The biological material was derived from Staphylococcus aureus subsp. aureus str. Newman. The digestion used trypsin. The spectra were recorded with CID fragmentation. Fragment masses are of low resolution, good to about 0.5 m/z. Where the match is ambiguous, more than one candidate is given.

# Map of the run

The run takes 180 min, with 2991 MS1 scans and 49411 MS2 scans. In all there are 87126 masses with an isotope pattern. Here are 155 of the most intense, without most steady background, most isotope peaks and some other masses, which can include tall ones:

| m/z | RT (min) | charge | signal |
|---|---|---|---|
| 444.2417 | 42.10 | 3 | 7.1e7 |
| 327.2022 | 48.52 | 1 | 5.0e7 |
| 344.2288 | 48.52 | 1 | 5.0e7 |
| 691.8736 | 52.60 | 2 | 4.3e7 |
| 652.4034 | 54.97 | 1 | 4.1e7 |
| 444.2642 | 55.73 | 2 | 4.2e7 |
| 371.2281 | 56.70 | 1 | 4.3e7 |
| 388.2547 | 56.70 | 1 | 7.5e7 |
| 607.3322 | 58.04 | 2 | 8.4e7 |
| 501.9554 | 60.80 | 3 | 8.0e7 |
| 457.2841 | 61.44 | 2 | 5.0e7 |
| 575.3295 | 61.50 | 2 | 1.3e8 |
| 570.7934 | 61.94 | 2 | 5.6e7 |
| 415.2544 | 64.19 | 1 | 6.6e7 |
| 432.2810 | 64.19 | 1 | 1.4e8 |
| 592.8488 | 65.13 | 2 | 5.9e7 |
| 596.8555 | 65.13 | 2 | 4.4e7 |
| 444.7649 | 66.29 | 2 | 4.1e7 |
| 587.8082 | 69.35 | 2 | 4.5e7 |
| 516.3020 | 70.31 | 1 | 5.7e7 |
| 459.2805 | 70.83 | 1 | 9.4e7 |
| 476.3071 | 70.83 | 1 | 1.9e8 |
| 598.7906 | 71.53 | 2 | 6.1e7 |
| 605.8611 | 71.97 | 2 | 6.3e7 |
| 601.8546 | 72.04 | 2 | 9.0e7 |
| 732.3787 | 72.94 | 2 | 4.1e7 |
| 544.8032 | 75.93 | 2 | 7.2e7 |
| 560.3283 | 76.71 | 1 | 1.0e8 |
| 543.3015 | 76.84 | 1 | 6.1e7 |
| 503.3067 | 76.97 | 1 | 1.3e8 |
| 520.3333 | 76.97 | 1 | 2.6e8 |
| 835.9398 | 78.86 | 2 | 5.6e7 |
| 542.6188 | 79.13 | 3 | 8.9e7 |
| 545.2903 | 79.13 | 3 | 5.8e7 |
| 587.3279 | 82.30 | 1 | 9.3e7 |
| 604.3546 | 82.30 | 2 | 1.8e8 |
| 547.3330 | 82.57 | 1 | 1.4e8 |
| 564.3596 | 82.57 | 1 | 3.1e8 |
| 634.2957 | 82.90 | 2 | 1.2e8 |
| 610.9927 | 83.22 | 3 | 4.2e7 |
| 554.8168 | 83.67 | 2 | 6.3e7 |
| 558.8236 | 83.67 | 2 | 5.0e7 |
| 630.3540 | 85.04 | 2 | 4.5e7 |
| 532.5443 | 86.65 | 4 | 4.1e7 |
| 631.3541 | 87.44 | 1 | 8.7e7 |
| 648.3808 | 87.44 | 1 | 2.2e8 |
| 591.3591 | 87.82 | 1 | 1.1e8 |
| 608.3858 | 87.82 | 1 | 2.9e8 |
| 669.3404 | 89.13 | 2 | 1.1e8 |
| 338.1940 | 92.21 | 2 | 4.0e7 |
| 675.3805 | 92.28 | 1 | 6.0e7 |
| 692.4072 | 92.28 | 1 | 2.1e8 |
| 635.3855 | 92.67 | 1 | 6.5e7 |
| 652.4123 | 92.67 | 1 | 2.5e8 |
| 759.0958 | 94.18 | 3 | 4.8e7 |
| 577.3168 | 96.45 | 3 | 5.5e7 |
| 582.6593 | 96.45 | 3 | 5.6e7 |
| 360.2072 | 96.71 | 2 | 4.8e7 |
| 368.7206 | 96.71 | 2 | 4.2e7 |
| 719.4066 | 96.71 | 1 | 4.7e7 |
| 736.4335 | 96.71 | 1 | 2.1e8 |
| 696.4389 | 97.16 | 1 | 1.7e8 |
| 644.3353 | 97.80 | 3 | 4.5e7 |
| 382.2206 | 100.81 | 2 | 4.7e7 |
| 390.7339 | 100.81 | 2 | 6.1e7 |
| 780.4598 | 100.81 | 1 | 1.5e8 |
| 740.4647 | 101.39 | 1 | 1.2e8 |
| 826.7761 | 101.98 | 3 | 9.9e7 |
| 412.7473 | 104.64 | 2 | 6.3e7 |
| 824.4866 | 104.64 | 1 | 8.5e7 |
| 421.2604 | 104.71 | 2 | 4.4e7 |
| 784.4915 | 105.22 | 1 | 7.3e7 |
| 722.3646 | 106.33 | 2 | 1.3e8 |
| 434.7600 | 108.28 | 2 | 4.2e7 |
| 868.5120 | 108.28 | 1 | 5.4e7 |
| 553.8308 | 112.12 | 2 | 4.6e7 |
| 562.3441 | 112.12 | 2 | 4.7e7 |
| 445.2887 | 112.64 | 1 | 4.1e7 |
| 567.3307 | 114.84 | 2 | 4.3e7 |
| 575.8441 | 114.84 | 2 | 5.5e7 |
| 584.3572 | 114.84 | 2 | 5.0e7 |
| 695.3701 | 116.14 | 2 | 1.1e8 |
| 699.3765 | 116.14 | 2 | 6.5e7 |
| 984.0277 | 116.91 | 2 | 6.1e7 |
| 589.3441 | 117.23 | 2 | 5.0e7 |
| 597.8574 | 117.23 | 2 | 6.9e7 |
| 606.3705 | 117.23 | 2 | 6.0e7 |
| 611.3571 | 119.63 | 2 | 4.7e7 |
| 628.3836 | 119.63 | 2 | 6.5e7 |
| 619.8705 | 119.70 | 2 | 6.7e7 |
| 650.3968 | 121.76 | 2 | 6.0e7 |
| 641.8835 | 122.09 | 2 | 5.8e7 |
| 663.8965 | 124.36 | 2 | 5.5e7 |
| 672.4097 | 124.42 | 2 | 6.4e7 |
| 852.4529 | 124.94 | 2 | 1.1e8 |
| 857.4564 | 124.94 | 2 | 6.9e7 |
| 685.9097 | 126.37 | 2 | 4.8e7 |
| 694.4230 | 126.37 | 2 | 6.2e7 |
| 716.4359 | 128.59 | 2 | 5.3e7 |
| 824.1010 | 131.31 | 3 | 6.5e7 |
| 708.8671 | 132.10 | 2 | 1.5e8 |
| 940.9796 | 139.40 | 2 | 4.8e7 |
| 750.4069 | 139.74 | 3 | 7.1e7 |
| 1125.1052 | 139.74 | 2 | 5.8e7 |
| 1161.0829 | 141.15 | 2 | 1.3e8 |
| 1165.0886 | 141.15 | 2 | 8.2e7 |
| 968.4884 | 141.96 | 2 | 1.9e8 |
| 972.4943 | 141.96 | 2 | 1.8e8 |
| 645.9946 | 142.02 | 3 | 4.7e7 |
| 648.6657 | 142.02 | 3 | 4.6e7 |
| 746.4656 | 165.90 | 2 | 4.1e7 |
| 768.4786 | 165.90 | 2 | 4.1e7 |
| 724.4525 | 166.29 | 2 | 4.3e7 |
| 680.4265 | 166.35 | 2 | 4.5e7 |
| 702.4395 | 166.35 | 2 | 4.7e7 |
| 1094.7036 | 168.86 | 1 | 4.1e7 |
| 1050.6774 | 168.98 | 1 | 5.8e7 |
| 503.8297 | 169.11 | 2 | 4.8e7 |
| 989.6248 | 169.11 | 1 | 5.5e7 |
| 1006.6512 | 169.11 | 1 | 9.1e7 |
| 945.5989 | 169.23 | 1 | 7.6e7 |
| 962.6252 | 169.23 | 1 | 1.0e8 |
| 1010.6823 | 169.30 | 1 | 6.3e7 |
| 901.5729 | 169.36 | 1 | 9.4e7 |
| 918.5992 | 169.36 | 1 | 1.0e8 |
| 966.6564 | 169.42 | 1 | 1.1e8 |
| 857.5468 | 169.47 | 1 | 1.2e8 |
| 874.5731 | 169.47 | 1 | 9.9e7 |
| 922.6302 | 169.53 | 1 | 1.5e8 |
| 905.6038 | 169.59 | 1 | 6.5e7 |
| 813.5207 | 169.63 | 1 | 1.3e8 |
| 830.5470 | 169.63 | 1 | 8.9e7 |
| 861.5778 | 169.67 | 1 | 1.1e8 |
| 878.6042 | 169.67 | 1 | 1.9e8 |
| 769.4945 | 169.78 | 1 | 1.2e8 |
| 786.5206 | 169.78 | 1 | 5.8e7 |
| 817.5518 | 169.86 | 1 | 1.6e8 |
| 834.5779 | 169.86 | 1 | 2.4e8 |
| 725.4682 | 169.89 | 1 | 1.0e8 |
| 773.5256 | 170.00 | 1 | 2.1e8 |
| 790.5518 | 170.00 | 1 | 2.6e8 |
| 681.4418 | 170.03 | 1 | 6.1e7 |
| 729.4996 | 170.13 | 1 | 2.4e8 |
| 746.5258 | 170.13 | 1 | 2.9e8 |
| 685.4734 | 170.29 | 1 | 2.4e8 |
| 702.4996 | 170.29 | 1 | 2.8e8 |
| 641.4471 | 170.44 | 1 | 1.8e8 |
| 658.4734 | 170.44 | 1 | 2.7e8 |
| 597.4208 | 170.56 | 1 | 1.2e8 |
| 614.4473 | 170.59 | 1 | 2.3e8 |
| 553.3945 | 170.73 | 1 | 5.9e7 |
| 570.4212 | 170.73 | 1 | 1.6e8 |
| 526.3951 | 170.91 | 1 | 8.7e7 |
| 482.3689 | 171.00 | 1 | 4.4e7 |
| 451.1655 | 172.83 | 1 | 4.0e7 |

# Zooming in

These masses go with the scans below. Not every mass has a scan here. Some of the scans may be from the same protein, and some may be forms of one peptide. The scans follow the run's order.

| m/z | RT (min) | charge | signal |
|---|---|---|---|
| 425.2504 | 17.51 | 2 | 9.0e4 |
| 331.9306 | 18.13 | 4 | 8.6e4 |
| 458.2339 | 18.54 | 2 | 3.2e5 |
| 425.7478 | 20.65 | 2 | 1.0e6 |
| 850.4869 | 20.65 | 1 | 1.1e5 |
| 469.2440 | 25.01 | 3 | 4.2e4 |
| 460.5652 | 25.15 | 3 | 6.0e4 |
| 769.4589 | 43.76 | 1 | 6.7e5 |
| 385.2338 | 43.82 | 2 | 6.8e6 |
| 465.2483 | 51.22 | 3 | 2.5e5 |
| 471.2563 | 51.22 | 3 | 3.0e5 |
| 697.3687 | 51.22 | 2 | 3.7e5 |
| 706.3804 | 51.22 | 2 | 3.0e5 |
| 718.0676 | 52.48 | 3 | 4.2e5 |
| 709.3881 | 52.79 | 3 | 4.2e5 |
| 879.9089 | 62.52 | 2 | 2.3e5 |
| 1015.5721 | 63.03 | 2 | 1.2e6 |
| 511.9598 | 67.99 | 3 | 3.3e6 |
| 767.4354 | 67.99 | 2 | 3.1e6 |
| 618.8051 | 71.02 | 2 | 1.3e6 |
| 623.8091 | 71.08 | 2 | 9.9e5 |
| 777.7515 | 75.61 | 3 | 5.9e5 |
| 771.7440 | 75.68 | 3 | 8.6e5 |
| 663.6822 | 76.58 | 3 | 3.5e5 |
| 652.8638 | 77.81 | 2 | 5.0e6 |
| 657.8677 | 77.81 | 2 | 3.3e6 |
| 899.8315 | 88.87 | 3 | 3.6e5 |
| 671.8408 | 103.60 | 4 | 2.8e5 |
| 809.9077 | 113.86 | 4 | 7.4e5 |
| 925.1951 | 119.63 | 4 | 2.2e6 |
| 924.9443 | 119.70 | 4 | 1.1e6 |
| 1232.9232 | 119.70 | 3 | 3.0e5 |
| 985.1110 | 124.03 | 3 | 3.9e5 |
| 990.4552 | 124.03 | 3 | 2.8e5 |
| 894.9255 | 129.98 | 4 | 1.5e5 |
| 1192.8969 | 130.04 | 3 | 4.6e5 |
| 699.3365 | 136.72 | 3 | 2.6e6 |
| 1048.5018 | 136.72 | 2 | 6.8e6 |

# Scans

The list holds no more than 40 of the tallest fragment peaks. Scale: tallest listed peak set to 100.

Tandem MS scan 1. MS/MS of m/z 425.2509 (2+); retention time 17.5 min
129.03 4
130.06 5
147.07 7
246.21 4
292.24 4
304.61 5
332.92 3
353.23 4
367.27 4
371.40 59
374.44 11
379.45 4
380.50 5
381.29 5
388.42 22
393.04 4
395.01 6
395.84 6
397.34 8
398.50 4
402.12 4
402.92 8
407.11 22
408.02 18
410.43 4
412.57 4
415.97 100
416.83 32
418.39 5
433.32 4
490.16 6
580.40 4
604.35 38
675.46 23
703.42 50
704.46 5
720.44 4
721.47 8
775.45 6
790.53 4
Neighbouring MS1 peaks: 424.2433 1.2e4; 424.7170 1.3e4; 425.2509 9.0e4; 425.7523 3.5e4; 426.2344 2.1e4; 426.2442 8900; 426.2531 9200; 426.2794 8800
Interpreted peaks: 147.07 y1, 246.21 y2, 580.40 y5, 433.32 b3, 490.16 b4, 604.35 b5, 703.42 b6, 130.06 y1-NH3, 675.46 a6 or y6-H2O, 415.97 prec-H2O^2, 704.46 b6 iso1
Candidates: {"RLYGNVK": "secure, 98%"}
Protein: Threonine--tRNA ligase (thrS, A6QHL6)

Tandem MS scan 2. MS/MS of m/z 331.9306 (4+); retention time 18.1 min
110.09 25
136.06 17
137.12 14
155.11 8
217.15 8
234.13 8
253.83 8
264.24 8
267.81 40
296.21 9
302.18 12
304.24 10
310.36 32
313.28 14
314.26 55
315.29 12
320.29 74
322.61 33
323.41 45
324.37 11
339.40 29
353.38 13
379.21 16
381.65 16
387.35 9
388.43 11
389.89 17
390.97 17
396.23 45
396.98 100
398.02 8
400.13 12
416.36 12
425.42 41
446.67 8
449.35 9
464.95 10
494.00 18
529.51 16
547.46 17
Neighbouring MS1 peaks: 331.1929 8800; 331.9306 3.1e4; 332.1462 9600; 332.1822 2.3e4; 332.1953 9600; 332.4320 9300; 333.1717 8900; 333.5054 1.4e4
Interpreted peaks: 155.11 y1, 547.46 y5, 396.23 y7^2, 464.95 y8^2, 310.36 y8^3, 267.81 b5^2, 389.89 b7^2, 425.42 b8^2, 494.00 b9^2, 529.51 b10^2, 379.21 b4-H2O, 110.09 Imm-H
Candidates: {"HSTAHLMAHAIK[+8.0142]": "secure, 98%"}
Protein: Threonine--tRNA ligase (thrS, A6QHL6)

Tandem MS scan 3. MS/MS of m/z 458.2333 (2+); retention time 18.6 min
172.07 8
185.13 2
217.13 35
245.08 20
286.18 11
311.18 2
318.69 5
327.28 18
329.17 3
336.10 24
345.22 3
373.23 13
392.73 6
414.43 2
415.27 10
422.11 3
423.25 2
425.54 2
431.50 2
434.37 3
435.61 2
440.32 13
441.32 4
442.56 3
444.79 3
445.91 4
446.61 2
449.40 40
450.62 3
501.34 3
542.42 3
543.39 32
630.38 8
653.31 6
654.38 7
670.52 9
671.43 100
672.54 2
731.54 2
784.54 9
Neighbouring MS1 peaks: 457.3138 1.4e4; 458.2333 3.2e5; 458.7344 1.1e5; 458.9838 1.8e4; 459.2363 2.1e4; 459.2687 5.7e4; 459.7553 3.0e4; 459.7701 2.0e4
Interpreted peaks: 185.13 y1, 286.18 y2, 415.27 y3, 543.39 y4, 671.43 y5, 336.10 y5^2, 784.54 y6, 245.08 b2, 373.23 b3, 501.34 b4, 630.38 b5, 731.54 b6, 653.31 y5-H2O, 654.38 y5-NH3, 327.28 y5-H2O^2, 217.13 a2, 345.22 a3, 449.40 prec-H2O^2, 672.54 y5 iso1
Candidates: {"MIQQETR[+10.0083]": "secure, 99%"}
Protein: Large ribosomal subunit protein uL14 (rplN, A6QJ82)

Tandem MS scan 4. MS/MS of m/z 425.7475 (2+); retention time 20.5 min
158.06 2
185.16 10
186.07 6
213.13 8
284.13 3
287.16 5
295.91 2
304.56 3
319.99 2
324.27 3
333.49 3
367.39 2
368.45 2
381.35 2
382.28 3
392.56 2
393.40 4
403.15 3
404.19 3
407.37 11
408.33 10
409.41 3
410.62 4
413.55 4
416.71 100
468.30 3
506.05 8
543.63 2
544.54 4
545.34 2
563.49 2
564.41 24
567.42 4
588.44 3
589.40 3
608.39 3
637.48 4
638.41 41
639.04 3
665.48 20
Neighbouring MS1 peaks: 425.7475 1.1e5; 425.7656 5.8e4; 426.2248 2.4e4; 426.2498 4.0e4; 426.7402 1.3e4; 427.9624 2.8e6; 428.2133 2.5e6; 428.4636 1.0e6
Interpreted peaks: 564.41 y6, 665.48 y7, 287.16 b3, 393.40 y4-NH3, 158.06 a2, 416.71 prec-H2O^2
Candidates: {"NATPGGVVK[+8.0142]": "probable, 90%"}
Protein: Large ribosomal subunit protein uL14 (rplN, A6QJ82)

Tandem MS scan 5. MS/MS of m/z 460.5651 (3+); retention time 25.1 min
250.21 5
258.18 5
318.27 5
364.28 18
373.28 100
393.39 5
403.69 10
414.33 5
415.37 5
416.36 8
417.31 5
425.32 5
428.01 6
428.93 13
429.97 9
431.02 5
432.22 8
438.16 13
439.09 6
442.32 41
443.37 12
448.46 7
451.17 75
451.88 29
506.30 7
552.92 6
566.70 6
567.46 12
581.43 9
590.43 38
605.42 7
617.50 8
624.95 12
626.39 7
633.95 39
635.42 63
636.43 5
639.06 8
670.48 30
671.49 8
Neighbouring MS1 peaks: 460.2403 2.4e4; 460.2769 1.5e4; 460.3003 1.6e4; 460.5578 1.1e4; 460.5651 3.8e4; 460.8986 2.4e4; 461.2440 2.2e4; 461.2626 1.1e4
Interpreted peaks: 373.28 y6^2, 590.43 y9^2, 633.95 y10^2, 364.28 b3, 635.42 b5, 318.27 b5^2, 552.92 b9^2, 617.50 b10^2, 258.18 y2-H2O, 581.43 y9-H2O^2, 624.95 y10-H2O^2, 636.43 b5 iso1
Candidates: {"LSYRDPEDKEK": "secure, 99%"}
Protein: Threonine--tRNA ligase (thrS, A6QHL6)

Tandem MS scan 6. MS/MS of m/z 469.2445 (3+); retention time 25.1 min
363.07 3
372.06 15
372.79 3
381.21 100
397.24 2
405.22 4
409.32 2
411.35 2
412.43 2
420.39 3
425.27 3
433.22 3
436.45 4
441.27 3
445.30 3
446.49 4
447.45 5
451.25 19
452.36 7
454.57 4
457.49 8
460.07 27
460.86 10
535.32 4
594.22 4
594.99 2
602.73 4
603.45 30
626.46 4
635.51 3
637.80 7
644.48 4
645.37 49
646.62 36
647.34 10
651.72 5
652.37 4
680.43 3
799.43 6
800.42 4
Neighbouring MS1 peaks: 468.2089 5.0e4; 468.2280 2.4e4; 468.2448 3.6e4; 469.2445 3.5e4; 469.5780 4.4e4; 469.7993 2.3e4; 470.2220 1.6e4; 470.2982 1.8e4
Interpreted peaks: 420.39 y3, 535.32 y4, 381.21 y6^2, 603.45 y9^2, 646.62 y10^2, 645.37 b5, 372.06 b6^2 or y6-H2O^2
Candidates: {"LSYR[+10.0083]DPEDK[+8.0142]EK[+8.0142]": "secure, 99%"}
Protein: Threonine--tRNA ligase (thrS, A6QHL6)

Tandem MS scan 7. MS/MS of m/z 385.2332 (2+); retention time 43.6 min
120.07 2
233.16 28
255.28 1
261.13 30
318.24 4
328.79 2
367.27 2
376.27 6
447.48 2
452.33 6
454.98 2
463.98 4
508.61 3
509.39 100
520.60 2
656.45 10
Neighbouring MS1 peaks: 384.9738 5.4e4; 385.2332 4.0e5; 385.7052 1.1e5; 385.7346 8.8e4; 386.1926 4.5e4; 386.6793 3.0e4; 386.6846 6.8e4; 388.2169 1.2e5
Interpreted peaks: 452.33 y4, 509.39 y5, 656.45 y6, 261.13 b2, 318.24 b3, 233.16 a2, 376.27 prec-H2O^2
Candidates: {"IFGPVAR[+10.0083]": "secure, 98%"}
Protein: Large ribosomal subunit protein uL14 (rplN, A6QJ82)

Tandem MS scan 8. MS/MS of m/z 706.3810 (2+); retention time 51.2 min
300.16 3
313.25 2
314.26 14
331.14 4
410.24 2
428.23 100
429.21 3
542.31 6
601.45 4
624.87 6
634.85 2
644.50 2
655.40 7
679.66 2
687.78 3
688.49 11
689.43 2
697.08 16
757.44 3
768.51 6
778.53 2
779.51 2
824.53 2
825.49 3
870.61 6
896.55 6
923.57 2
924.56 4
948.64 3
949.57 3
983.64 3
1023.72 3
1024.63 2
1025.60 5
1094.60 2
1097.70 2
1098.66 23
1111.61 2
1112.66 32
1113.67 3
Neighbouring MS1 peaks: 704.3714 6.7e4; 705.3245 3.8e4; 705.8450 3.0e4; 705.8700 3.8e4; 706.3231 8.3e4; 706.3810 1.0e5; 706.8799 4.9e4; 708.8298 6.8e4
Interpreted peaks: 314.26 y2, 429.21 y3, 542.31 y4, 655.40 y5, 768.51 y6, 896.55 y7, 1025.60 y8, 1112.66 y9, 624.87 y10^2, 300.16 b2, 644.50 b5, 757.44 b6, 870.61 b7, 983.64 b8, 1098.66 b9, 1094.60 y9-H2O, 697.08 prec-H2O^2, 1113.67 y9 iso1
Candidates: {"YK[+8.0142]SEQLILDER[+10.0083]": "secure, 99%"}
Protein: Small heat shock protein (M1K003_0928, A0A2X3WAT2)

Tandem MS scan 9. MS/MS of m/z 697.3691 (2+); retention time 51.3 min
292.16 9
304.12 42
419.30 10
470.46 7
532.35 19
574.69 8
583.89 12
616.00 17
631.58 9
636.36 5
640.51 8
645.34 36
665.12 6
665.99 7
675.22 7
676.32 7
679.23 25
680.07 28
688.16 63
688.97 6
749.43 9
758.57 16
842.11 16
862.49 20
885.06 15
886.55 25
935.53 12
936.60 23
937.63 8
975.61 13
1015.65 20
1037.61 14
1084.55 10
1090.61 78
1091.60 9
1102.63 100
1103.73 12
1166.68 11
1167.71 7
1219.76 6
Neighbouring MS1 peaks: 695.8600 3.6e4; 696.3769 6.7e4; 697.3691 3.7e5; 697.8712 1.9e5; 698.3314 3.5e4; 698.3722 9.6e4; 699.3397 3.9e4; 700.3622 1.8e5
Interpreted peaks: 304.12 y2, 419.30 y3, 532.35 y4, 645.34 y5, 758.57 y6, 886.55 y7, 1015.65 y8, 1102.63 y9, 616.00 y10^2, 292.16 b2, 636.36 b5, 749.43 b6, 862.49 b7, 975.61 b8, 1090.61 b9, 1219.76 b10, 1084.55 y9-H2O, 688.16 prec-H2O^2, 1091.60 b9 iso1, 1103.73 y9 iso1
Candidates: {"YKSEQLILDER": "secure, 99%"}
Protein: Small heat shock protein (M1K003_0928, A0A2X3WAT2)

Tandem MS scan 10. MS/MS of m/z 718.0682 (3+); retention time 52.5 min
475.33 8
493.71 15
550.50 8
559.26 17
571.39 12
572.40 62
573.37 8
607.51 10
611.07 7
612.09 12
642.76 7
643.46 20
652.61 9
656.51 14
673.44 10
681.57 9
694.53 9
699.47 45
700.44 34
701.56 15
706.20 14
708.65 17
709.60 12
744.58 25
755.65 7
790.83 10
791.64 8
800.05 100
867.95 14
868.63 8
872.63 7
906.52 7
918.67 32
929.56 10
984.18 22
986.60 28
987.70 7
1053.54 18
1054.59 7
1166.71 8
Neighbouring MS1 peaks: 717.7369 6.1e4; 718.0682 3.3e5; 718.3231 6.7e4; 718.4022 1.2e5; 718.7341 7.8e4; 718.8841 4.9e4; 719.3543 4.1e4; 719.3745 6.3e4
Interpreted peaks: 475.33 y4, 572.40 y5, 643.46 y6, 744.58 y7, 872.63 y8, 929.56 y9, 986.60 y10, 493.71 y10^2, 550.50 y11^2, 652.61 y13^2, 800.05 y16^2, 867.95 y17^2, 918.67 y18^2, 984.18 y19^2, 656.51 y19^3, 694.53 y20^3, 906.52 b9, 1053.54 b10, 1166.71 b11, 755.65 b15^2, 573.37 y5 iso1, 987.70 y10 iso1, 1054.59 b10 iso1
Candidates: {"ANMTK[+8.0142]PVVGFIGGQTAPPGK[+8.0142]R[+10.0083]": "secure, 99%"}
Protein: Succinate--CoA ligase [ADP-forming] subunit alpha (sucD, P66866)

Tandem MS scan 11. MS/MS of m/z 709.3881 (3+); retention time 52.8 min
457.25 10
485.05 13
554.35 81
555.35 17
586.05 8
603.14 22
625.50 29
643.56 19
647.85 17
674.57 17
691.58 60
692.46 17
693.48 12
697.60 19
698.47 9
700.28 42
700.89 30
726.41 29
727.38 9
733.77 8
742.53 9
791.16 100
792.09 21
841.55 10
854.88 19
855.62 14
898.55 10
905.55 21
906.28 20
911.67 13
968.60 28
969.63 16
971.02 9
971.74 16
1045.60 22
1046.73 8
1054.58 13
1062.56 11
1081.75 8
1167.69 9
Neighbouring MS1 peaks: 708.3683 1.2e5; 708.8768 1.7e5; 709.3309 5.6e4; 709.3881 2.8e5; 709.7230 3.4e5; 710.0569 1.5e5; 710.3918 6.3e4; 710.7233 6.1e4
Interpreted peaks: 457.25 y4, 554.35 y5, 625.50 y6, 726.41 y7, 911.67 y9, 968.60 y10, 485.05 y10^2, 1081.75 y11, 791.16 y16^2, 905.55 y18^2, 971.02 y19^2, 841.55 b8, 898.55 b9, 1045.60 b10, 700.89 b14^2, 643.56 y13^2 or b6, 742.53 b7 or y15^2, 555.35 y5 iso1, 727.38 y7 iso1, 969.63 y10 iso1, 1046.73 b10 iso1
Candidates: {"ANMTKPVVGFIGGQTAPPGKR": "secure, 99%"}
Protein: Succinate--CoA ligase [ADP-forming] subunit alpha (sucD, P66866)

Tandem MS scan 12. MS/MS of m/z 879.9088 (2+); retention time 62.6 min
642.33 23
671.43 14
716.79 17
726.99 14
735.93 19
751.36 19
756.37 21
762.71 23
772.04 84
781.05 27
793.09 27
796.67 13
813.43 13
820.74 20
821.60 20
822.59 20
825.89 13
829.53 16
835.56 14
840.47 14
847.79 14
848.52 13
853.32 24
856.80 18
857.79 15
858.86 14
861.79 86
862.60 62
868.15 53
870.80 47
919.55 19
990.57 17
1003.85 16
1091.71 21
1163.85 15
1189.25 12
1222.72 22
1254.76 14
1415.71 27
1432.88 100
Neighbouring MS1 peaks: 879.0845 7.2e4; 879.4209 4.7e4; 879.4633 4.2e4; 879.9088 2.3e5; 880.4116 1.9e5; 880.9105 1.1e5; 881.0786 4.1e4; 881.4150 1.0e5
Interpreted peaks: 642.33 y6, 756.37 y7, 919.55 y8, 990.57 y9, 1091.71 y10, 1222.72 y11, 1432.88 y13, 781.05 y14^2, 829.53 y15^2, 840.47 b8, 1003.85 b9, 1254.76 b11, 1415.71 y13-NH3, 772.04 y14-H2O^2, 870.80 prec-H2O^2
Candidates: {"TPQPIMTAYNHSENGV": "secure, 99%"}
Protein: Uncharacterized protein (NWMN_0354, A0A0H3KAT0)

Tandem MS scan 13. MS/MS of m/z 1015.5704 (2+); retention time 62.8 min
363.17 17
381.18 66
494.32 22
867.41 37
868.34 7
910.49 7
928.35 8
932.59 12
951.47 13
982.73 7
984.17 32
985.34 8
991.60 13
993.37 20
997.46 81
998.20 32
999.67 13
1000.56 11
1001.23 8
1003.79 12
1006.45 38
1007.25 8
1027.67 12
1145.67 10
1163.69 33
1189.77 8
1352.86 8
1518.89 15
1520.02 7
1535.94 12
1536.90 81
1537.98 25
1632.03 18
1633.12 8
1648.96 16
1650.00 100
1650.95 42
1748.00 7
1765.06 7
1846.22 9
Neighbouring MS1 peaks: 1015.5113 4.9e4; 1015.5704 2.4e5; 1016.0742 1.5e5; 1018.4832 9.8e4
Interpreted peaks: none
Candidates: no confident match

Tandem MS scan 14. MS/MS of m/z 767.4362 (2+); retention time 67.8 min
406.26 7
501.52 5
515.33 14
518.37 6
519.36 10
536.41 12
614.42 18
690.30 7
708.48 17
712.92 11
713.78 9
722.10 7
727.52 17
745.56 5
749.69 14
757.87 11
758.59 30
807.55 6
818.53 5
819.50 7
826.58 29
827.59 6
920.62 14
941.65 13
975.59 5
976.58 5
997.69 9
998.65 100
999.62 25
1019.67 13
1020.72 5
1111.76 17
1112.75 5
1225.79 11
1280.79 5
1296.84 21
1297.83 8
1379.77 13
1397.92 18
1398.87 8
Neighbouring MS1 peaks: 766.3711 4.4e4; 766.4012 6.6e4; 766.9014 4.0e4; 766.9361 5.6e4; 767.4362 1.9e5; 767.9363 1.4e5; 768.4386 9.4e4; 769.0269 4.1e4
Interpreted peaks: 515.33 y4, 614.42 y5, 727.52 y6, 826.58 y7, 941.65 y8, 998.65 y9, 1111.76 y10, 1225.79 y11, 1296.84 y12, 1397.92 y13, 536.41 b5, 708.48 b7, 807.55 b8, 920.62 b9, 1019.67 b10, 1280.79 b12, 1379.77 b13, 406.26 b4-NH3, 518.37 b5-H2O, 519.36 b5-NH3, 758.59 prec-H2O^2, 827.59 y7 iso1, 999.62 y9 iso1, 1020.72 b10 iso1, 1112.75 y10 iso1, 1297.83 y12 iso1, 1398.87 y13 iso1
Candidates: {"K[+8.0142]TANIGDVIVC[+57.0215]TVK[+8.0142]": "secure, 99%"}
Protein: Large ribosomal subunit protein uL14 (rplN, A6QJ82)

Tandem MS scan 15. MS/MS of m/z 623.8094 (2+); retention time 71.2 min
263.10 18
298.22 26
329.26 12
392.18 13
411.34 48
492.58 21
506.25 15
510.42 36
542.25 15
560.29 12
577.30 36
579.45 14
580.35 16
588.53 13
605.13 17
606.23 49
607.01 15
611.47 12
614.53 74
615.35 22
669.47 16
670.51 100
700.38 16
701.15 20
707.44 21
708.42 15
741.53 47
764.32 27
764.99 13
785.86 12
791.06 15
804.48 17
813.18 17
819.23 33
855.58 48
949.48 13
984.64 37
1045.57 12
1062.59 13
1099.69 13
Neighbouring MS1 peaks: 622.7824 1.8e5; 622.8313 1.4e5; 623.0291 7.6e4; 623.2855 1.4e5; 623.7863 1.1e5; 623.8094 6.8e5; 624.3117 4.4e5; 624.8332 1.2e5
Interpreted peaks: 298.22 y2, 411.34 y3, 510.42 y4, 670.51 y5, 741.53 y6, 855.58 y7, 984.64 y8, 1099.69 y9, 263.10 b2, 392.18 b3, 506.25 b4, 577.30 b5, 949.48 b8, 1062.59 b9, 560.29 b5-NH3, 1045.57 b9-NH3, 614.53 prec-H2O^2
Candidates: {"FDENAC[+57.0215]VIIR[+10.0083]": "secure, 99%"}
Protein: Large ribosomal subunit protein uL14 (rplN, A6QJ82)

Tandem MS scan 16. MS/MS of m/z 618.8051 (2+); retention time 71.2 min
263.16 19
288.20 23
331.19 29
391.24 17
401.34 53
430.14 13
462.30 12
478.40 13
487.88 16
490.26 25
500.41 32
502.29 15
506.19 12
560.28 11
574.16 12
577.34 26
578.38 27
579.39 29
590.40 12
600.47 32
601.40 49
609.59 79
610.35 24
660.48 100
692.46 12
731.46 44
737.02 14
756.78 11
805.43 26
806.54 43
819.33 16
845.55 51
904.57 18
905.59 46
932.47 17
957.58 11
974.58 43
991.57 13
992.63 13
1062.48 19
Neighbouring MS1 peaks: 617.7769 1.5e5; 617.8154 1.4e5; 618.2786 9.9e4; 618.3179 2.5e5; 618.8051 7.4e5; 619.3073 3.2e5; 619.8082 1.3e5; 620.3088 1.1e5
Relative to scan 15, the neutral mass is about 10.01 Da lighter. Shared peaks include that scan's b2, b4, b5 and b9. Moved by the same mass: scan 15's y2 to 288.20, y3 to 401.34, y4 to 500.41, y5 to 660.48, y6 to 731.46.
Interpreted peaks: 288.20 y2, 401.34 y3, 500.41 y4, 660.48 y5, 731.46 y6, 845.55 y7, 974.58 y8, 487.88 y8^2, 263.16 b2, 506.19 b4, 577.34 b5, 1062.48 b9, 957.58 y8-NH3, 560.28 b5-NH3, 819.33 b7-NH3, 932.47 b8-NH3, 609.59 prec-H2O^2
Candidates: {"FDENAC[+57.0215]VIIR": "secure, 99%"}
Protein: Large ribosomal subunit protein uL14 (rplN, A6QJ82)

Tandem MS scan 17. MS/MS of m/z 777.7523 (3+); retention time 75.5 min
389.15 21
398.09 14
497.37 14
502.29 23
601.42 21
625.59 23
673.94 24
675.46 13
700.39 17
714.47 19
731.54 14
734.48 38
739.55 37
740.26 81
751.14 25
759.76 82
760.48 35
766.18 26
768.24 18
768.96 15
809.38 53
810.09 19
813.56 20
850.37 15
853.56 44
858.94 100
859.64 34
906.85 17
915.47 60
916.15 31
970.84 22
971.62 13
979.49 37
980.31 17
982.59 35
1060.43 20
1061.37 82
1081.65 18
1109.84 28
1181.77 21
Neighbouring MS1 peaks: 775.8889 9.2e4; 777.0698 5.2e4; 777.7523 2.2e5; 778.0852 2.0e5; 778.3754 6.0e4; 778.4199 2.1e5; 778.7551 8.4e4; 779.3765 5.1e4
Interpreted peaks: 398.09 y3, 497.37 y4, 625.59 y5, 739.55 y6, 853.56 y7, 982.59 y8, 1081.65 y9, 673.94 y11^2, 759.76 y13^2, 809.38 y14^2, 858.94 y15^2, 915.47 y16^2, 979.49 y17^2, 1061.37 y18^2, 1109.84 y19^2, 502.29 b4, 714.47 b6, 813.56 b7, 675.46 b12^2, 751.14 y13-H2O^2, 970.84 y17-H2O^2, 740.26 b13^2 or y19^3
Candidates: {"IPYQIVVGDK[+8.0142]EVENNQVNVR[+10.0083]": "secure, 99%"}
Protein: Threonine--tRNA ligase (thrS, A6QHL6)

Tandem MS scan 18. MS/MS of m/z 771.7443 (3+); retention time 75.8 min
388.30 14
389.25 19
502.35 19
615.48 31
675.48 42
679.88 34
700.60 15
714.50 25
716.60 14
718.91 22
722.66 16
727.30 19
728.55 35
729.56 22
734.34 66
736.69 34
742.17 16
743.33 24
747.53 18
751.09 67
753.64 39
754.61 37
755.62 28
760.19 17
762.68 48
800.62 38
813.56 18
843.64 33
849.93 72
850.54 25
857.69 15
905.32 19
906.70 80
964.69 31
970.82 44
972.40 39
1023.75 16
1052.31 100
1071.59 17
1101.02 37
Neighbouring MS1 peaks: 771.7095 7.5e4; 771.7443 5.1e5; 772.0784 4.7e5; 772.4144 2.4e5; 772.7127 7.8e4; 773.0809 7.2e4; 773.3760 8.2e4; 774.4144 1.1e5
Against scan 17, this peptide measures about 18.02 Da lighter. Recurring here: scan 17's b4, b6 and b7. Moved by the same mass, divided by the ion's charge: that scan's y13^2 to 751.09, y14^2 to 800.62, y16^2 to 906.70, y17^2 to 970.82, y18^2 to 1052.31.
Interpreted peaks: 388.30 y3, 843.64 y7, 1071.59 y9, 722.66 y12^2, 751.09 y13^2, 800.62 y14^2, 906.70 y16^2, 970.82 y17^2, 1052.31 y18^2, 1101.02 y19^2, 734.34 y19^3, 502.35 b4, 714.50 b6, 813.56 b7, 742.17 y13-H2O^2, 905.32 b16-H2O^2, 615.48 y5 or b5, 849.93 y15^2 or b15^2
Candidates: {"IPYQIVVGDKEVENNQVNVR": "secure, 99%"}
Protein: Threonine--tRNA ligase (thrS, A6QHL6)

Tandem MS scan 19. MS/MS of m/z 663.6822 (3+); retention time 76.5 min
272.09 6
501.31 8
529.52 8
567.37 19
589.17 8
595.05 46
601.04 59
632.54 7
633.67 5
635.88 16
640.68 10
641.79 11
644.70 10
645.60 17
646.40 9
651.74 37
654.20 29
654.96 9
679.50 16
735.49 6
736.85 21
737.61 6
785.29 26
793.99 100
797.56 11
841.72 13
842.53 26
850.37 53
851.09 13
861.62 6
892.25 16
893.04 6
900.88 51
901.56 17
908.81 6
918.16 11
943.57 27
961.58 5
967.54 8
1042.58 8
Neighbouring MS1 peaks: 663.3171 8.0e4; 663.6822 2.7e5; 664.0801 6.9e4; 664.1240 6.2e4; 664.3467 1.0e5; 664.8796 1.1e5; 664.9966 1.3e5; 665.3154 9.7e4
Interpreted peaks: 635.88 y10^2, 679.50 y11^2, 736.85 y12^2, 793.99 y13^2, 850.37 y14^2, 900.88 y15^2, 601.04 y15^3, 644.70 y16^3, 797.56 b14^2, 861.62 b15^2, 918.16 b16^2, 272.09 b3-H2O, 908.81 b16-H2O^2, 567.37 y9^2 or y14^3
Candidates: {"GMTLNDSHIFVR[+10.0083]PDQIK[+8.0142]": "secure, 99%"}
Protein: Threonine--tRNA ligase (thrS, A6QHL6)

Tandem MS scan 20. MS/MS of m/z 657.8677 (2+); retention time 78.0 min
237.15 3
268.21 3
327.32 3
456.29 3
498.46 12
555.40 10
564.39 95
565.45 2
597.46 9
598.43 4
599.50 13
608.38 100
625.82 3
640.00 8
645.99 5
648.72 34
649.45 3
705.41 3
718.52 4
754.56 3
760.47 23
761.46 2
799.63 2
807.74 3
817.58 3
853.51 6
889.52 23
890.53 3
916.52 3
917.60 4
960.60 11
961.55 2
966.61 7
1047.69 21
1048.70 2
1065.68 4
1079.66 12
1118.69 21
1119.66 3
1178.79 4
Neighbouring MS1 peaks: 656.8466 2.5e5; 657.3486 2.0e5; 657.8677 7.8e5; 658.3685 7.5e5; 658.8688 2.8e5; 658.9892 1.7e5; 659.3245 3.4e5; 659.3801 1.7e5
Interpreted peaks: 498.46 y4, 597.46 y5, 760.47 y6, 889.52 y7, 960.60 y8, 1047.69 y9, 1118.69 y10, 608.38 y11^2, 268.21 b3, 555.40 b6, 718.52 b7, 817.58 b8, 599.50 y11-H2O^2, 327.32 a4, 648.72 prec-H2O^2, 598.43 y5 iso1, 761.46 y6 iso1, 890.53 y7 iso1, 961.55 y8 iso1, 1048.70 y9 iso1, 1119.66 y10 iso1
Candidates: {"VPASAEYVSLIR[+10.0083]": "secure, 99%"}
Protein: Serine-protein kinase RsbW (rsbW, A6QIR1)

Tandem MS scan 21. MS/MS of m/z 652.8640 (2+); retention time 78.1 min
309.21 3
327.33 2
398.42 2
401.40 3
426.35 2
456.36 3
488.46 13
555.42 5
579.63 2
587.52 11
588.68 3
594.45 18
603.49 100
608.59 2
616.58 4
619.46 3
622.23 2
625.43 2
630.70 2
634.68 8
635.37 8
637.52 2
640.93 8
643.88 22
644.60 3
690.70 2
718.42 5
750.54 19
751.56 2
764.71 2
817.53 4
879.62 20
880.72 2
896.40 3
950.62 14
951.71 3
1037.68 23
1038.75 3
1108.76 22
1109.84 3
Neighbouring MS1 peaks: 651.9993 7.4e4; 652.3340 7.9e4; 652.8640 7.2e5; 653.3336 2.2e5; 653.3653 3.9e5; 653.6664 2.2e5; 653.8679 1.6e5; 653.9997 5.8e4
Compared with scan 20, the neutral mass is about 10.01 Da lighter. Recurring here: scan 20's b6, b7 and b8. Shifted by that mass: that scan's y4 to 488.46, y5 to 587.52, y6 to 750.54, y7 to 879.62, y8 to 950.62.
Interpreted peaks: 401.40 y3, 488.46 y4, 587.52 y5, 750.54 y6, 879.62 y7, 950.62 y8, 1037.68 y9, 1108.76 y10, 603.49 y11^2, 426.35 b5, 555.42 b6, 718.42 b7, 817.53 b8, 594.45 y11-H2O^2, 327.33 a4, 398.42 a5, 643.88 prec-H2O^2, 588.68 y5 iso1, 751.56 y6 iso1, 880.72 y7 iso1, 951.71 y8 iso1, 1038.75 y9 iso1, 1109.84 y10 iso1
Candidates: {"VPASAEYVSLIR": "secure, 99%"}
Protein: Serine-protein kinase RsbW (rsbW, A6QIR1)

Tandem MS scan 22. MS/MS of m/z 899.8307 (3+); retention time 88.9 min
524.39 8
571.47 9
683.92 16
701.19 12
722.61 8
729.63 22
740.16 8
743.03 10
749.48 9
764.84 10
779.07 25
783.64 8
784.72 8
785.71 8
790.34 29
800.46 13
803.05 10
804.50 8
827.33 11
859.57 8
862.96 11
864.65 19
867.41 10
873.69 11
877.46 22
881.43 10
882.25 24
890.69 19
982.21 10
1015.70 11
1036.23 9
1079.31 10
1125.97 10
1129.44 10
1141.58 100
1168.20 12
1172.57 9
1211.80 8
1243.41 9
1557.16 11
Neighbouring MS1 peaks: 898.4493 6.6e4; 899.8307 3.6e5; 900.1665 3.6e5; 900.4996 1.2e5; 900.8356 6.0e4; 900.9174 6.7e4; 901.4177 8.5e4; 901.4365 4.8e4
Interpreted peaks: 1141.58 y10, 571.47 y10^2, 1079.31 y21^2, 1129.44 y22^2, 1243.41 y25^2, 701.19 b15^2, 729.63 b16^2, 779.07 b17^2, 827.33 b18^2, 524.39 b6-NH3, 877.46 y16^2 or b19^2, 1172.57 b13 or b24^2
Candidates: {"IVAGVTPGK[+8.0142]GGQVVEGVPVFNTVEEAK[+8.0142]": "probable, 90%"}
Protein: Succinate--CoA ligase [ADP-forming] subunit alpha (sucD, P66866)

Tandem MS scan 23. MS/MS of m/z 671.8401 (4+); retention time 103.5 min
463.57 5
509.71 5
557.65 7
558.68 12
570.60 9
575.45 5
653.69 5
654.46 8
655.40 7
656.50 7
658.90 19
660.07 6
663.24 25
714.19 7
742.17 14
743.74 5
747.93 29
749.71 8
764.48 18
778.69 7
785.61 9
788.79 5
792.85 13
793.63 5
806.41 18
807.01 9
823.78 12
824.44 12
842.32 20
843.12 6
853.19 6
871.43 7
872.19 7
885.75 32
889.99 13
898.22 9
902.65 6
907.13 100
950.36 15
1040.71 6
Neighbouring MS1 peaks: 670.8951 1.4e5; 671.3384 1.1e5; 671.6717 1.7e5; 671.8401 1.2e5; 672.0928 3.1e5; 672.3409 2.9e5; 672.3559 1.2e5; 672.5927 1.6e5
Interpreted peaks: 1040.71 y8, 570.60 y9^2, 749.71 y12^2, 806.41 y13^2, 842.32 y14^2, 885.75 y15^2, 950.36 y16^2, 747.93 y19^3, 785.61 y20^3, 823.78 y21^3, 658.90 b12^2, 764.48 b14-H2O^2
Candidates: {"QSDITKIESANENDVDFYNLLKK": "secure, 99%"}
Protein: Uncharacterized protein (NWMN_1923, A0A0H3KHS8)

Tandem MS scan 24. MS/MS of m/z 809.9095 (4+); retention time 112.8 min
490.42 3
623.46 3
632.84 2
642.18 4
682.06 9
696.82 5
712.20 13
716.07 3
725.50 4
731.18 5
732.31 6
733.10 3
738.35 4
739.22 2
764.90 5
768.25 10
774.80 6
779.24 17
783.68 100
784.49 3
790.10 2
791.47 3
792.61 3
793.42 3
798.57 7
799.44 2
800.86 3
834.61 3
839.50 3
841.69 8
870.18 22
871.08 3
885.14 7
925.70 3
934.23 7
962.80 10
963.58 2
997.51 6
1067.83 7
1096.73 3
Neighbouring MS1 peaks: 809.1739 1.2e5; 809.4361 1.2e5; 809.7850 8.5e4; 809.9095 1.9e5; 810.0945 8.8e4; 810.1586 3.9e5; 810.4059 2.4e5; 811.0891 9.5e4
Interpreted peaks: none
Candidates: unassigned

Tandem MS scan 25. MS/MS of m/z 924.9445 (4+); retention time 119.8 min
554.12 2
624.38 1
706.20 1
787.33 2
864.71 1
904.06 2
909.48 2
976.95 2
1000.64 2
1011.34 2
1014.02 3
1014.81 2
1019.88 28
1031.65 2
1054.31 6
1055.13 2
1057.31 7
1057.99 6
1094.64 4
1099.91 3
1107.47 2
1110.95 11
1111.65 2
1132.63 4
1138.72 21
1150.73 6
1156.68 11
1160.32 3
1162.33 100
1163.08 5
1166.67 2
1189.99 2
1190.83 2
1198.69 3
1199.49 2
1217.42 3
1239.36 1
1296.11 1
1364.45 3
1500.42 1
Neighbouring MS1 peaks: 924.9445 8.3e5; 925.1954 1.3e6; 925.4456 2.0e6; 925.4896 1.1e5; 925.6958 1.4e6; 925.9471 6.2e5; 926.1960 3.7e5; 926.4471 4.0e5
Interpreted peaks: 1054.31 y18^2, 1110.95 y19^2, 1160.32 y20^2, 1217.42 y21^2, 976.95 y26^3, 1000.64 y27^3, 1019.88 y28^3, 1057.31 y29^3, 1099.91 y30^3, 1162.33 y32^3
Candidates: {"NVADQIGATTHVGNVLSSDTFYNADPTFNDAWKK": "probable, 90%"}
Protein: Purine nucleoside phosphorylase DeoD-type (deoD, A0A0H3K9T7)

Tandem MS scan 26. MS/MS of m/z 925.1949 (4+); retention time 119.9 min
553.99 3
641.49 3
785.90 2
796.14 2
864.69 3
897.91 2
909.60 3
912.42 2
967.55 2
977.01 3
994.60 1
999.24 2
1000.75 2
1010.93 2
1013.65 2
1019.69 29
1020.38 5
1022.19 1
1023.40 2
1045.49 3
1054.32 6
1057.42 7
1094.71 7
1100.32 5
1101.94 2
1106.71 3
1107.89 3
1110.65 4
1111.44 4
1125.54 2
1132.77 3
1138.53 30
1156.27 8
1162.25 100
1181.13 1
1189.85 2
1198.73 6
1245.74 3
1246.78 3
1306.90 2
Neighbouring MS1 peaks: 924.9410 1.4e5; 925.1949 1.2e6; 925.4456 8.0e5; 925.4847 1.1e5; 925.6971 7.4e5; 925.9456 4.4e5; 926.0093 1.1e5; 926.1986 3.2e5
Interpreted peaks: 1106.71 y9, 553.99 y9^2, 1054.32 y18^2, 1110.65 y19^2, 1245.74 y22^2, 1019.69 y28^3, 1138.53 y31^3, 1162.25 y32^3, 641.49 b6, 1156.27 y32-H2O^3 or y32-NH3^3
Candidates: {"NVADQIGATTHVGNVLSSDTFYNADPTFNDAWKK at M+1": "probable, 85%", "none of these": "outside chance, 15%"}
Protein: Purine nucleoside phosphorylase DeoD-type (deoD, A0A0H3K9T7)

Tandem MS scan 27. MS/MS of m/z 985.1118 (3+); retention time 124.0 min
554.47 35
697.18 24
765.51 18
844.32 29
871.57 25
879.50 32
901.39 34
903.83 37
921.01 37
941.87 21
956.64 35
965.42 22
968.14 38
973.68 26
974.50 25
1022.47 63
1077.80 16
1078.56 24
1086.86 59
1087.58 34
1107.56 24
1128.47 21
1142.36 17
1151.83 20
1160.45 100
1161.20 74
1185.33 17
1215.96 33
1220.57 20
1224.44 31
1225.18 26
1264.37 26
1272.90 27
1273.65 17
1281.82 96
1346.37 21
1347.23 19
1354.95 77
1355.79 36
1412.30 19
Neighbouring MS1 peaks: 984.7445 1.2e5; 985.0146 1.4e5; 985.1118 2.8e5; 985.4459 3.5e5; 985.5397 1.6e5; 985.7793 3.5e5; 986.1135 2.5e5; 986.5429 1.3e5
Interpreted peaks: 1107.56 y10, 554.47 y10^2, 697.18 y13^2, 844.32 y15^2, 901.39 y16^2, 965.42 y17^2, 1022.47 y18^2, 1086.86 y19^2, 1160.45 y20^2, 1224.44 y21^2, 1354.95 y23^2, 903.83 y23^3, 941.87 y24^3
Candidates: {"MNFNQFENQNFFNGNPSDTFKDLGK": "probable, 90%"}
Protein: Small heat shock protein (M1K003_0928, A0A2X3WAT2)

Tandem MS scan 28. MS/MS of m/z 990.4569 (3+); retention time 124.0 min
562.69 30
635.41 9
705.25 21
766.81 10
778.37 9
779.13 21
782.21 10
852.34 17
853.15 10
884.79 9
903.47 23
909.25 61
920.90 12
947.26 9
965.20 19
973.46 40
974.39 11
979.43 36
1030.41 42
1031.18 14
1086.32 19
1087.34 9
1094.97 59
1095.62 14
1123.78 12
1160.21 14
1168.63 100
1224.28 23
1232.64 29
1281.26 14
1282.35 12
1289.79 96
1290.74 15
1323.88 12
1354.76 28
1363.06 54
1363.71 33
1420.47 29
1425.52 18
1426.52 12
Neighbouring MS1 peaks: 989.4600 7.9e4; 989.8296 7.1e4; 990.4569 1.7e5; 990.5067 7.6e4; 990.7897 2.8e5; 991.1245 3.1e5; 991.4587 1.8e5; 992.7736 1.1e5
Relative to scan 27, the neutral mass is about 16.04 Da heavier. Shifted by that mass, divided by the ion's charge: scan 27's y15^2 to 852.34, y16^2 to 909.25, y17^2 to 973.46, y18^2 to 1030.41, y19^2 to 1094.97.
Interpreted peaks: 778.37 y14^2, 852.34 y15^2, 909.25 y16^2, 973.46 y17^2, 1030.41 y18^2, 1094.97 y19^2, 1363.06 y23^2, 635.41 b5, 782.21 b6, 1123.78 y10 or b19^2
Candidates: {"MNFNQFENQNFFNGNPSDTFK[+8.0142]DLGK[+8.0142]": "probable, 90%"}
Protein: Small heat shock protein (M1K003_0928, A0A2X3WAT2)

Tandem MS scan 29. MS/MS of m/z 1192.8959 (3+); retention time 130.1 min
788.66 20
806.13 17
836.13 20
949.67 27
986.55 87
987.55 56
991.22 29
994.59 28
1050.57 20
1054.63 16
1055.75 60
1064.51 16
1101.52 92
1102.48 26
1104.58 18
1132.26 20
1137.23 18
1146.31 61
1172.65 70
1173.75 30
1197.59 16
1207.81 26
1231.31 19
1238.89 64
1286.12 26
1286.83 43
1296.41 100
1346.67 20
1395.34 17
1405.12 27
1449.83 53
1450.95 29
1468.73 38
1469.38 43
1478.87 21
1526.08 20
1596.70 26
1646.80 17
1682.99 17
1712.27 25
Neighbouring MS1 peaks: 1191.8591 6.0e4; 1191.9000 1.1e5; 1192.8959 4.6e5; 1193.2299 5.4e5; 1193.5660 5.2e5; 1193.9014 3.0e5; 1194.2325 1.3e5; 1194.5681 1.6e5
Interpreted peaks: 788.66 y6, 986.55 y8, 1101.52 y9, 1172.65 y10, 1286.83 y11, 1449.83 y12, 1596.70 y13, 1050.57 y18^2, 1405.12 y25^2, 1646.80 y30^2, 1207.81 b12, 991.22 b20^2, 1064.51 b21^2, 1146.31 b22^2, 1238.89 b24^2, 1296.41 b25^2, 1395.34 b27^2, 1526.08 b29^2, 1712.27 b32^2, 1055.75 b21-H2O^2, 1137.23 b22-H2O^2, 1468.73 y27^2 or b28^2, 987.55 y8 iso1, 1102.48 y9 iso1, 1173.75 y10 iso1, 1450.95 y12 iso1
Candidates: {"NVADQIGATTHVGNVLSSDTFYNADPTFNDAWK[+8.0142]": "probable, 90%"}
Protein: Purine nucleoside phosphorylase DeoD-type (deoD, A0A0H3K9T7)

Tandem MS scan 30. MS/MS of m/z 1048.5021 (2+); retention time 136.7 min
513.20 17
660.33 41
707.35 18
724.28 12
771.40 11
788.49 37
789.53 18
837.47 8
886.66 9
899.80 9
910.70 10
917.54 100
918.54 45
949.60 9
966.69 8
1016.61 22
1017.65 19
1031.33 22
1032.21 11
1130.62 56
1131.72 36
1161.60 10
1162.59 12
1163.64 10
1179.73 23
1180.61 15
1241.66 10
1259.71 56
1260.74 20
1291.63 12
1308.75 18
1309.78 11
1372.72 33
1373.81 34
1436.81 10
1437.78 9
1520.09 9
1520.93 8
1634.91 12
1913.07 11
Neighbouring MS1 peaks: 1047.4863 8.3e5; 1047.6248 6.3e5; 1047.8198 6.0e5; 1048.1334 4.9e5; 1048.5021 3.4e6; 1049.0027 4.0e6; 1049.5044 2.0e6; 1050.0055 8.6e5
Interpreted peaks: 513.20 y4, 660.33 y5, 788.49 y6, 917.54 y7, 1016.61 y8, 1130.62 y9, 1259.71 y10, 1372.72 y11, 910.70 y15^2, 724.28 b6, 837.47 b7, 966.69 b8, 1179.73 b10, 1308.75 b11, 1436.81 b12, 771.40 y6-NH3, 1241.66 y10-H2O, 707.35 b6-NH3, 949.60 b8-NH3, 1161.60 b10-H2O, 1162.59 b10-NH3, 1291.63 b11-NH3, 789.53 y6 iso1, 918.54 y7 iso1, 1131.72 y9 iso1, 1163.64 b10-NH3 iso1, 1180.61 b10 iso1, 1260.74 y10 iso1, 1309.78 b11 iso1, 1373.81 y11 iso1, 1437.78 b12 iso1
Candidates: {"YIADNFLENVEQFNDVR[+10.0083]": "secure, 99%"}
Protein: Purine nucleoside phosphorylase DeoD-type (deoD, A0A0H3K9T7)

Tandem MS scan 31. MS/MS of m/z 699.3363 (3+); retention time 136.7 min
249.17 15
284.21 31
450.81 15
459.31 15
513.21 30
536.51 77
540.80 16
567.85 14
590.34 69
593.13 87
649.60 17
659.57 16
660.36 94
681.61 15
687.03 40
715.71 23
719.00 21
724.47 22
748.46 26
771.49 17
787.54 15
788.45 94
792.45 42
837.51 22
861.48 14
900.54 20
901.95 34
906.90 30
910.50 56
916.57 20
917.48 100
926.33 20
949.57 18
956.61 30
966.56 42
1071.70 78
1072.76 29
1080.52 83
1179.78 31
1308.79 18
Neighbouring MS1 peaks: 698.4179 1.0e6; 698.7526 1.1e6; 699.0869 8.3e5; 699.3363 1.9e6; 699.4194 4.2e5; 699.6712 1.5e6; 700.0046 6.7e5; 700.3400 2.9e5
The same neutral mass as scan 30, in a different charge state and at about the same time. The peaks in common include that scan's b7, b8, b11, y4, y5, y6, y7 and y15^2.
Interpreted peaks: 284.21 y2, 513.21 y4, 660.36 y5, 788.45 y6, 917.48 y7, 459.31 y7^2, 687.03 y11^2, 910.50 y15^2, 724.47 b6, 837.51 b7, 966.56 b8, 1080.52 b9, 540.80 b9^2, 590.34 b10^2, 1308.79 b11, 719.00 b12^2, 792.45 b13^2, 906.90 b15^2, 956.61 b16^2, 771.49 y6-NH3, 900.54 y7-NH3, 249.17 a2
Candidates: {"YIADNFLENVEQFNDVR[+10.0083]": "secure, 99%"}
Protein: Purine nucleoside phosphorylase DeoD-type (deoD, A0A0H3K9T7)

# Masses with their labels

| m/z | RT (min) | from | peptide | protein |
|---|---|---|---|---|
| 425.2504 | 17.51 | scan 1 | RLYGNVK | thrS |
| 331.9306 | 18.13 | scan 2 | HSTAHLMAHAIK[+8.0142] | thrS |
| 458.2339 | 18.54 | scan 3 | MIQQETR[+10.0083] | rplN |
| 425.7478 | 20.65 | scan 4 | NATPGGVVK[+8.0142] | rplN |
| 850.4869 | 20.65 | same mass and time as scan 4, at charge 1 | NATPGGVVK[+8.0142] | rplN |
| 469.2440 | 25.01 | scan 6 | LSYR[+10.0083]DPEDK[+8.0142]EK[+8.0142] | thrS |
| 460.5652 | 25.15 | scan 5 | LSYRDPEDKEK | thrS |
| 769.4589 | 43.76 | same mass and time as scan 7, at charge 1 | IFGPVAR[+10.0083] | rplN |
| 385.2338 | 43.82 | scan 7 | IFGPVAR[+10.0083] | rplN |
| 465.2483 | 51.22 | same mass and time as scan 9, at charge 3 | YKSEQLILDER | Small heat shock protein (A0A2X3WAT2) |
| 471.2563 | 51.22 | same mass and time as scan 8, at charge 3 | YK[+8.0142]SEQLILDER[+10.0083] | Small heat shock protein (A0A2X3WAT2) |
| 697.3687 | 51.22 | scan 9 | YKSEQLILDER | Small heat shock protein (A0A2X3WAT2) |
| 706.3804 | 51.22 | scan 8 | YK[+8.0142]SEQLILDER[+10.0083] | Small heat shock protein (A0A2X3WAT2) |
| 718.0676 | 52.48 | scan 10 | ANMTK[+8.0142]PVVGFIGGQTAPPGK[+8.0142]R[+10.0083] | sucD |
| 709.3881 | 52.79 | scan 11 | ANMTKPVVGFIGGQTAPPGKR | sucD |
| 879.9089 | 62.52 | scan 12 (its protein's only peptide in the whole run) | TPQPIMTAYNHSENGV | Uncharacterized protein (A0A0H3KAT0) (rests on one peptide) |
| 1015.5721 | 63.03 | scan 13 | not assigned | - |
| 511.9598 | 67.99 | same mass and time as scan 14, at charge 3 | K[+8.0142]TANIGDVIVC[+57.0215]TVK[+8.0142] | rplN |
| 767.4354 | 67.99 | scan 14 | K[+8.0142]TANIGDVIVC[+57.0215]TVK[+8.0142] | rplN |
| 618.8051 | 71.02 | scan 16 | FDENAC[+57.0215]VIIR | rplN |
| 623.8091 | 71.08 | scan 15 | FDENAC[+57.0215]VIIR[+10.0083] | rplN |
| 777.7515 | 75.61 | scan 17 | IPYQIVVGDK[+8.0142]EVENNQVNVR[+10.0083] | thrS |
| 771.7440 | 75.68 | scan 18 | IPYQIVVGDKEVENNQVNVR | thrS |
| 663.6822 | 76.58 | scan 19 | GMTLNDSHIFVR[+10.0083]PDQIK[+8.0142] | thrS |
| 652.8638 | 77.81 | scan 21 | VPASAEYVSLIR | rsbW |
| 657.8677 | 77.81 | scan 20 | VPASAEYVSLIR[+10.0083] | rsbW |
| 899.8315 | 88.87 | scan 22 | IVAGVTPGK[+8.0142]GGQVVEGVPVFNTVEEAK[+8.0142] | sucD |
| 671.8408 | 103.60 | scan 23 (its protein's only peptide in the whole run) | QSDITKIESANENDVDFYNLLKK | Uncharacterized protein (A0A0H3KHS8) (rests on one peptide) |
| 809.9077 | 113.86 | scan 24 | not assigned | - |
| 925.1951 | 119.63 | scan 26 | NVADQIGATTHVGNVLSSDTFYNADPTFNDAWKK at M+1 | deoD |
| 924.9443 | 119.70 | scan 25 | NVADQIGATTHVGNVLSSDTFYNADPTFNDAWKK | deoD |
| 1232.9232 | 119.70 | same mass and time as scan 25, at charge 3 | NVADQIGATTHVGNVLSSDTFYNADPTFNDAWKK | deoD |
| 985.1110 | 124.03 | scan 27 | MNFNQFENQNFFNGNPSDTFKDLGK | Small heat shock protein (A0A2X3WAT2) |
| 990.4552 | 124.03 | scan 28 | MNFNQFENQNFFNGNPSDTFK[+8.0142]DLGK[+8.0142] | Small heat shock protein (A0A2X3WAT2) |
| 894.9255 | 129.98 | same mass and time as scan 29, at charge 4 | NVADQIGATTHVGNVLSSDTFYNADPTFNDAWK[+8.0142] | deoD |
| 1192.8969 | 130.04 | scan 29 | NVADQIGATTHVGNVLSSDTFYNADPTFNDAWK[+8.0142] | deoD |
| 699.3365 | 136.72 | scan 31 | YIADNFLENVEQFNDVR[+10.0083] | deoD |
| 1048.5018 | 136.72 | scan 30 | YIADNFLENVEQFNDVR[+10.0083] | deoD |

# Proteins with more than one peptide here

- Scans 1, 2, 5, 6, 17, 18 and 19: 5 peptides of Threonine--tRNA ligase (thrS, A6QHL6). These scans cover residues 75-93, 380-396, 422-432 and 597-616 of its 645 residues.
- Scans 3, 4, 7, 14, 15 and 16: 5 peptides of Large ribosomal subunit protein uL14 (rplN, A6QJ82). These scans cover residues 1-7, 31-53, 79-88 and 98-104 of its 122 residues.
- Scans 8, 9, 27 and 28: 2 peptides of Small heat shock protein (M1K003_0928, A0A2X3WAT2). These scans cover residues 1-25 and 80-90 of its 140 residues.
- Scans 10, 11 and 22: 2 peptides of Succinate--CoA ligase [ADP-forming] subunit alpha (sucD, P66866). These scans cover residues 35-61 and 224-244 of its 302 residues.
- Scans 25, 26, 29, 30 and 31: 3 peptides of Purine nucleoside phosphorylase DeoD-type (deoD, A0A0H3K9T7). These scans cover residues 30-46 and 142-175 of its 236 residues.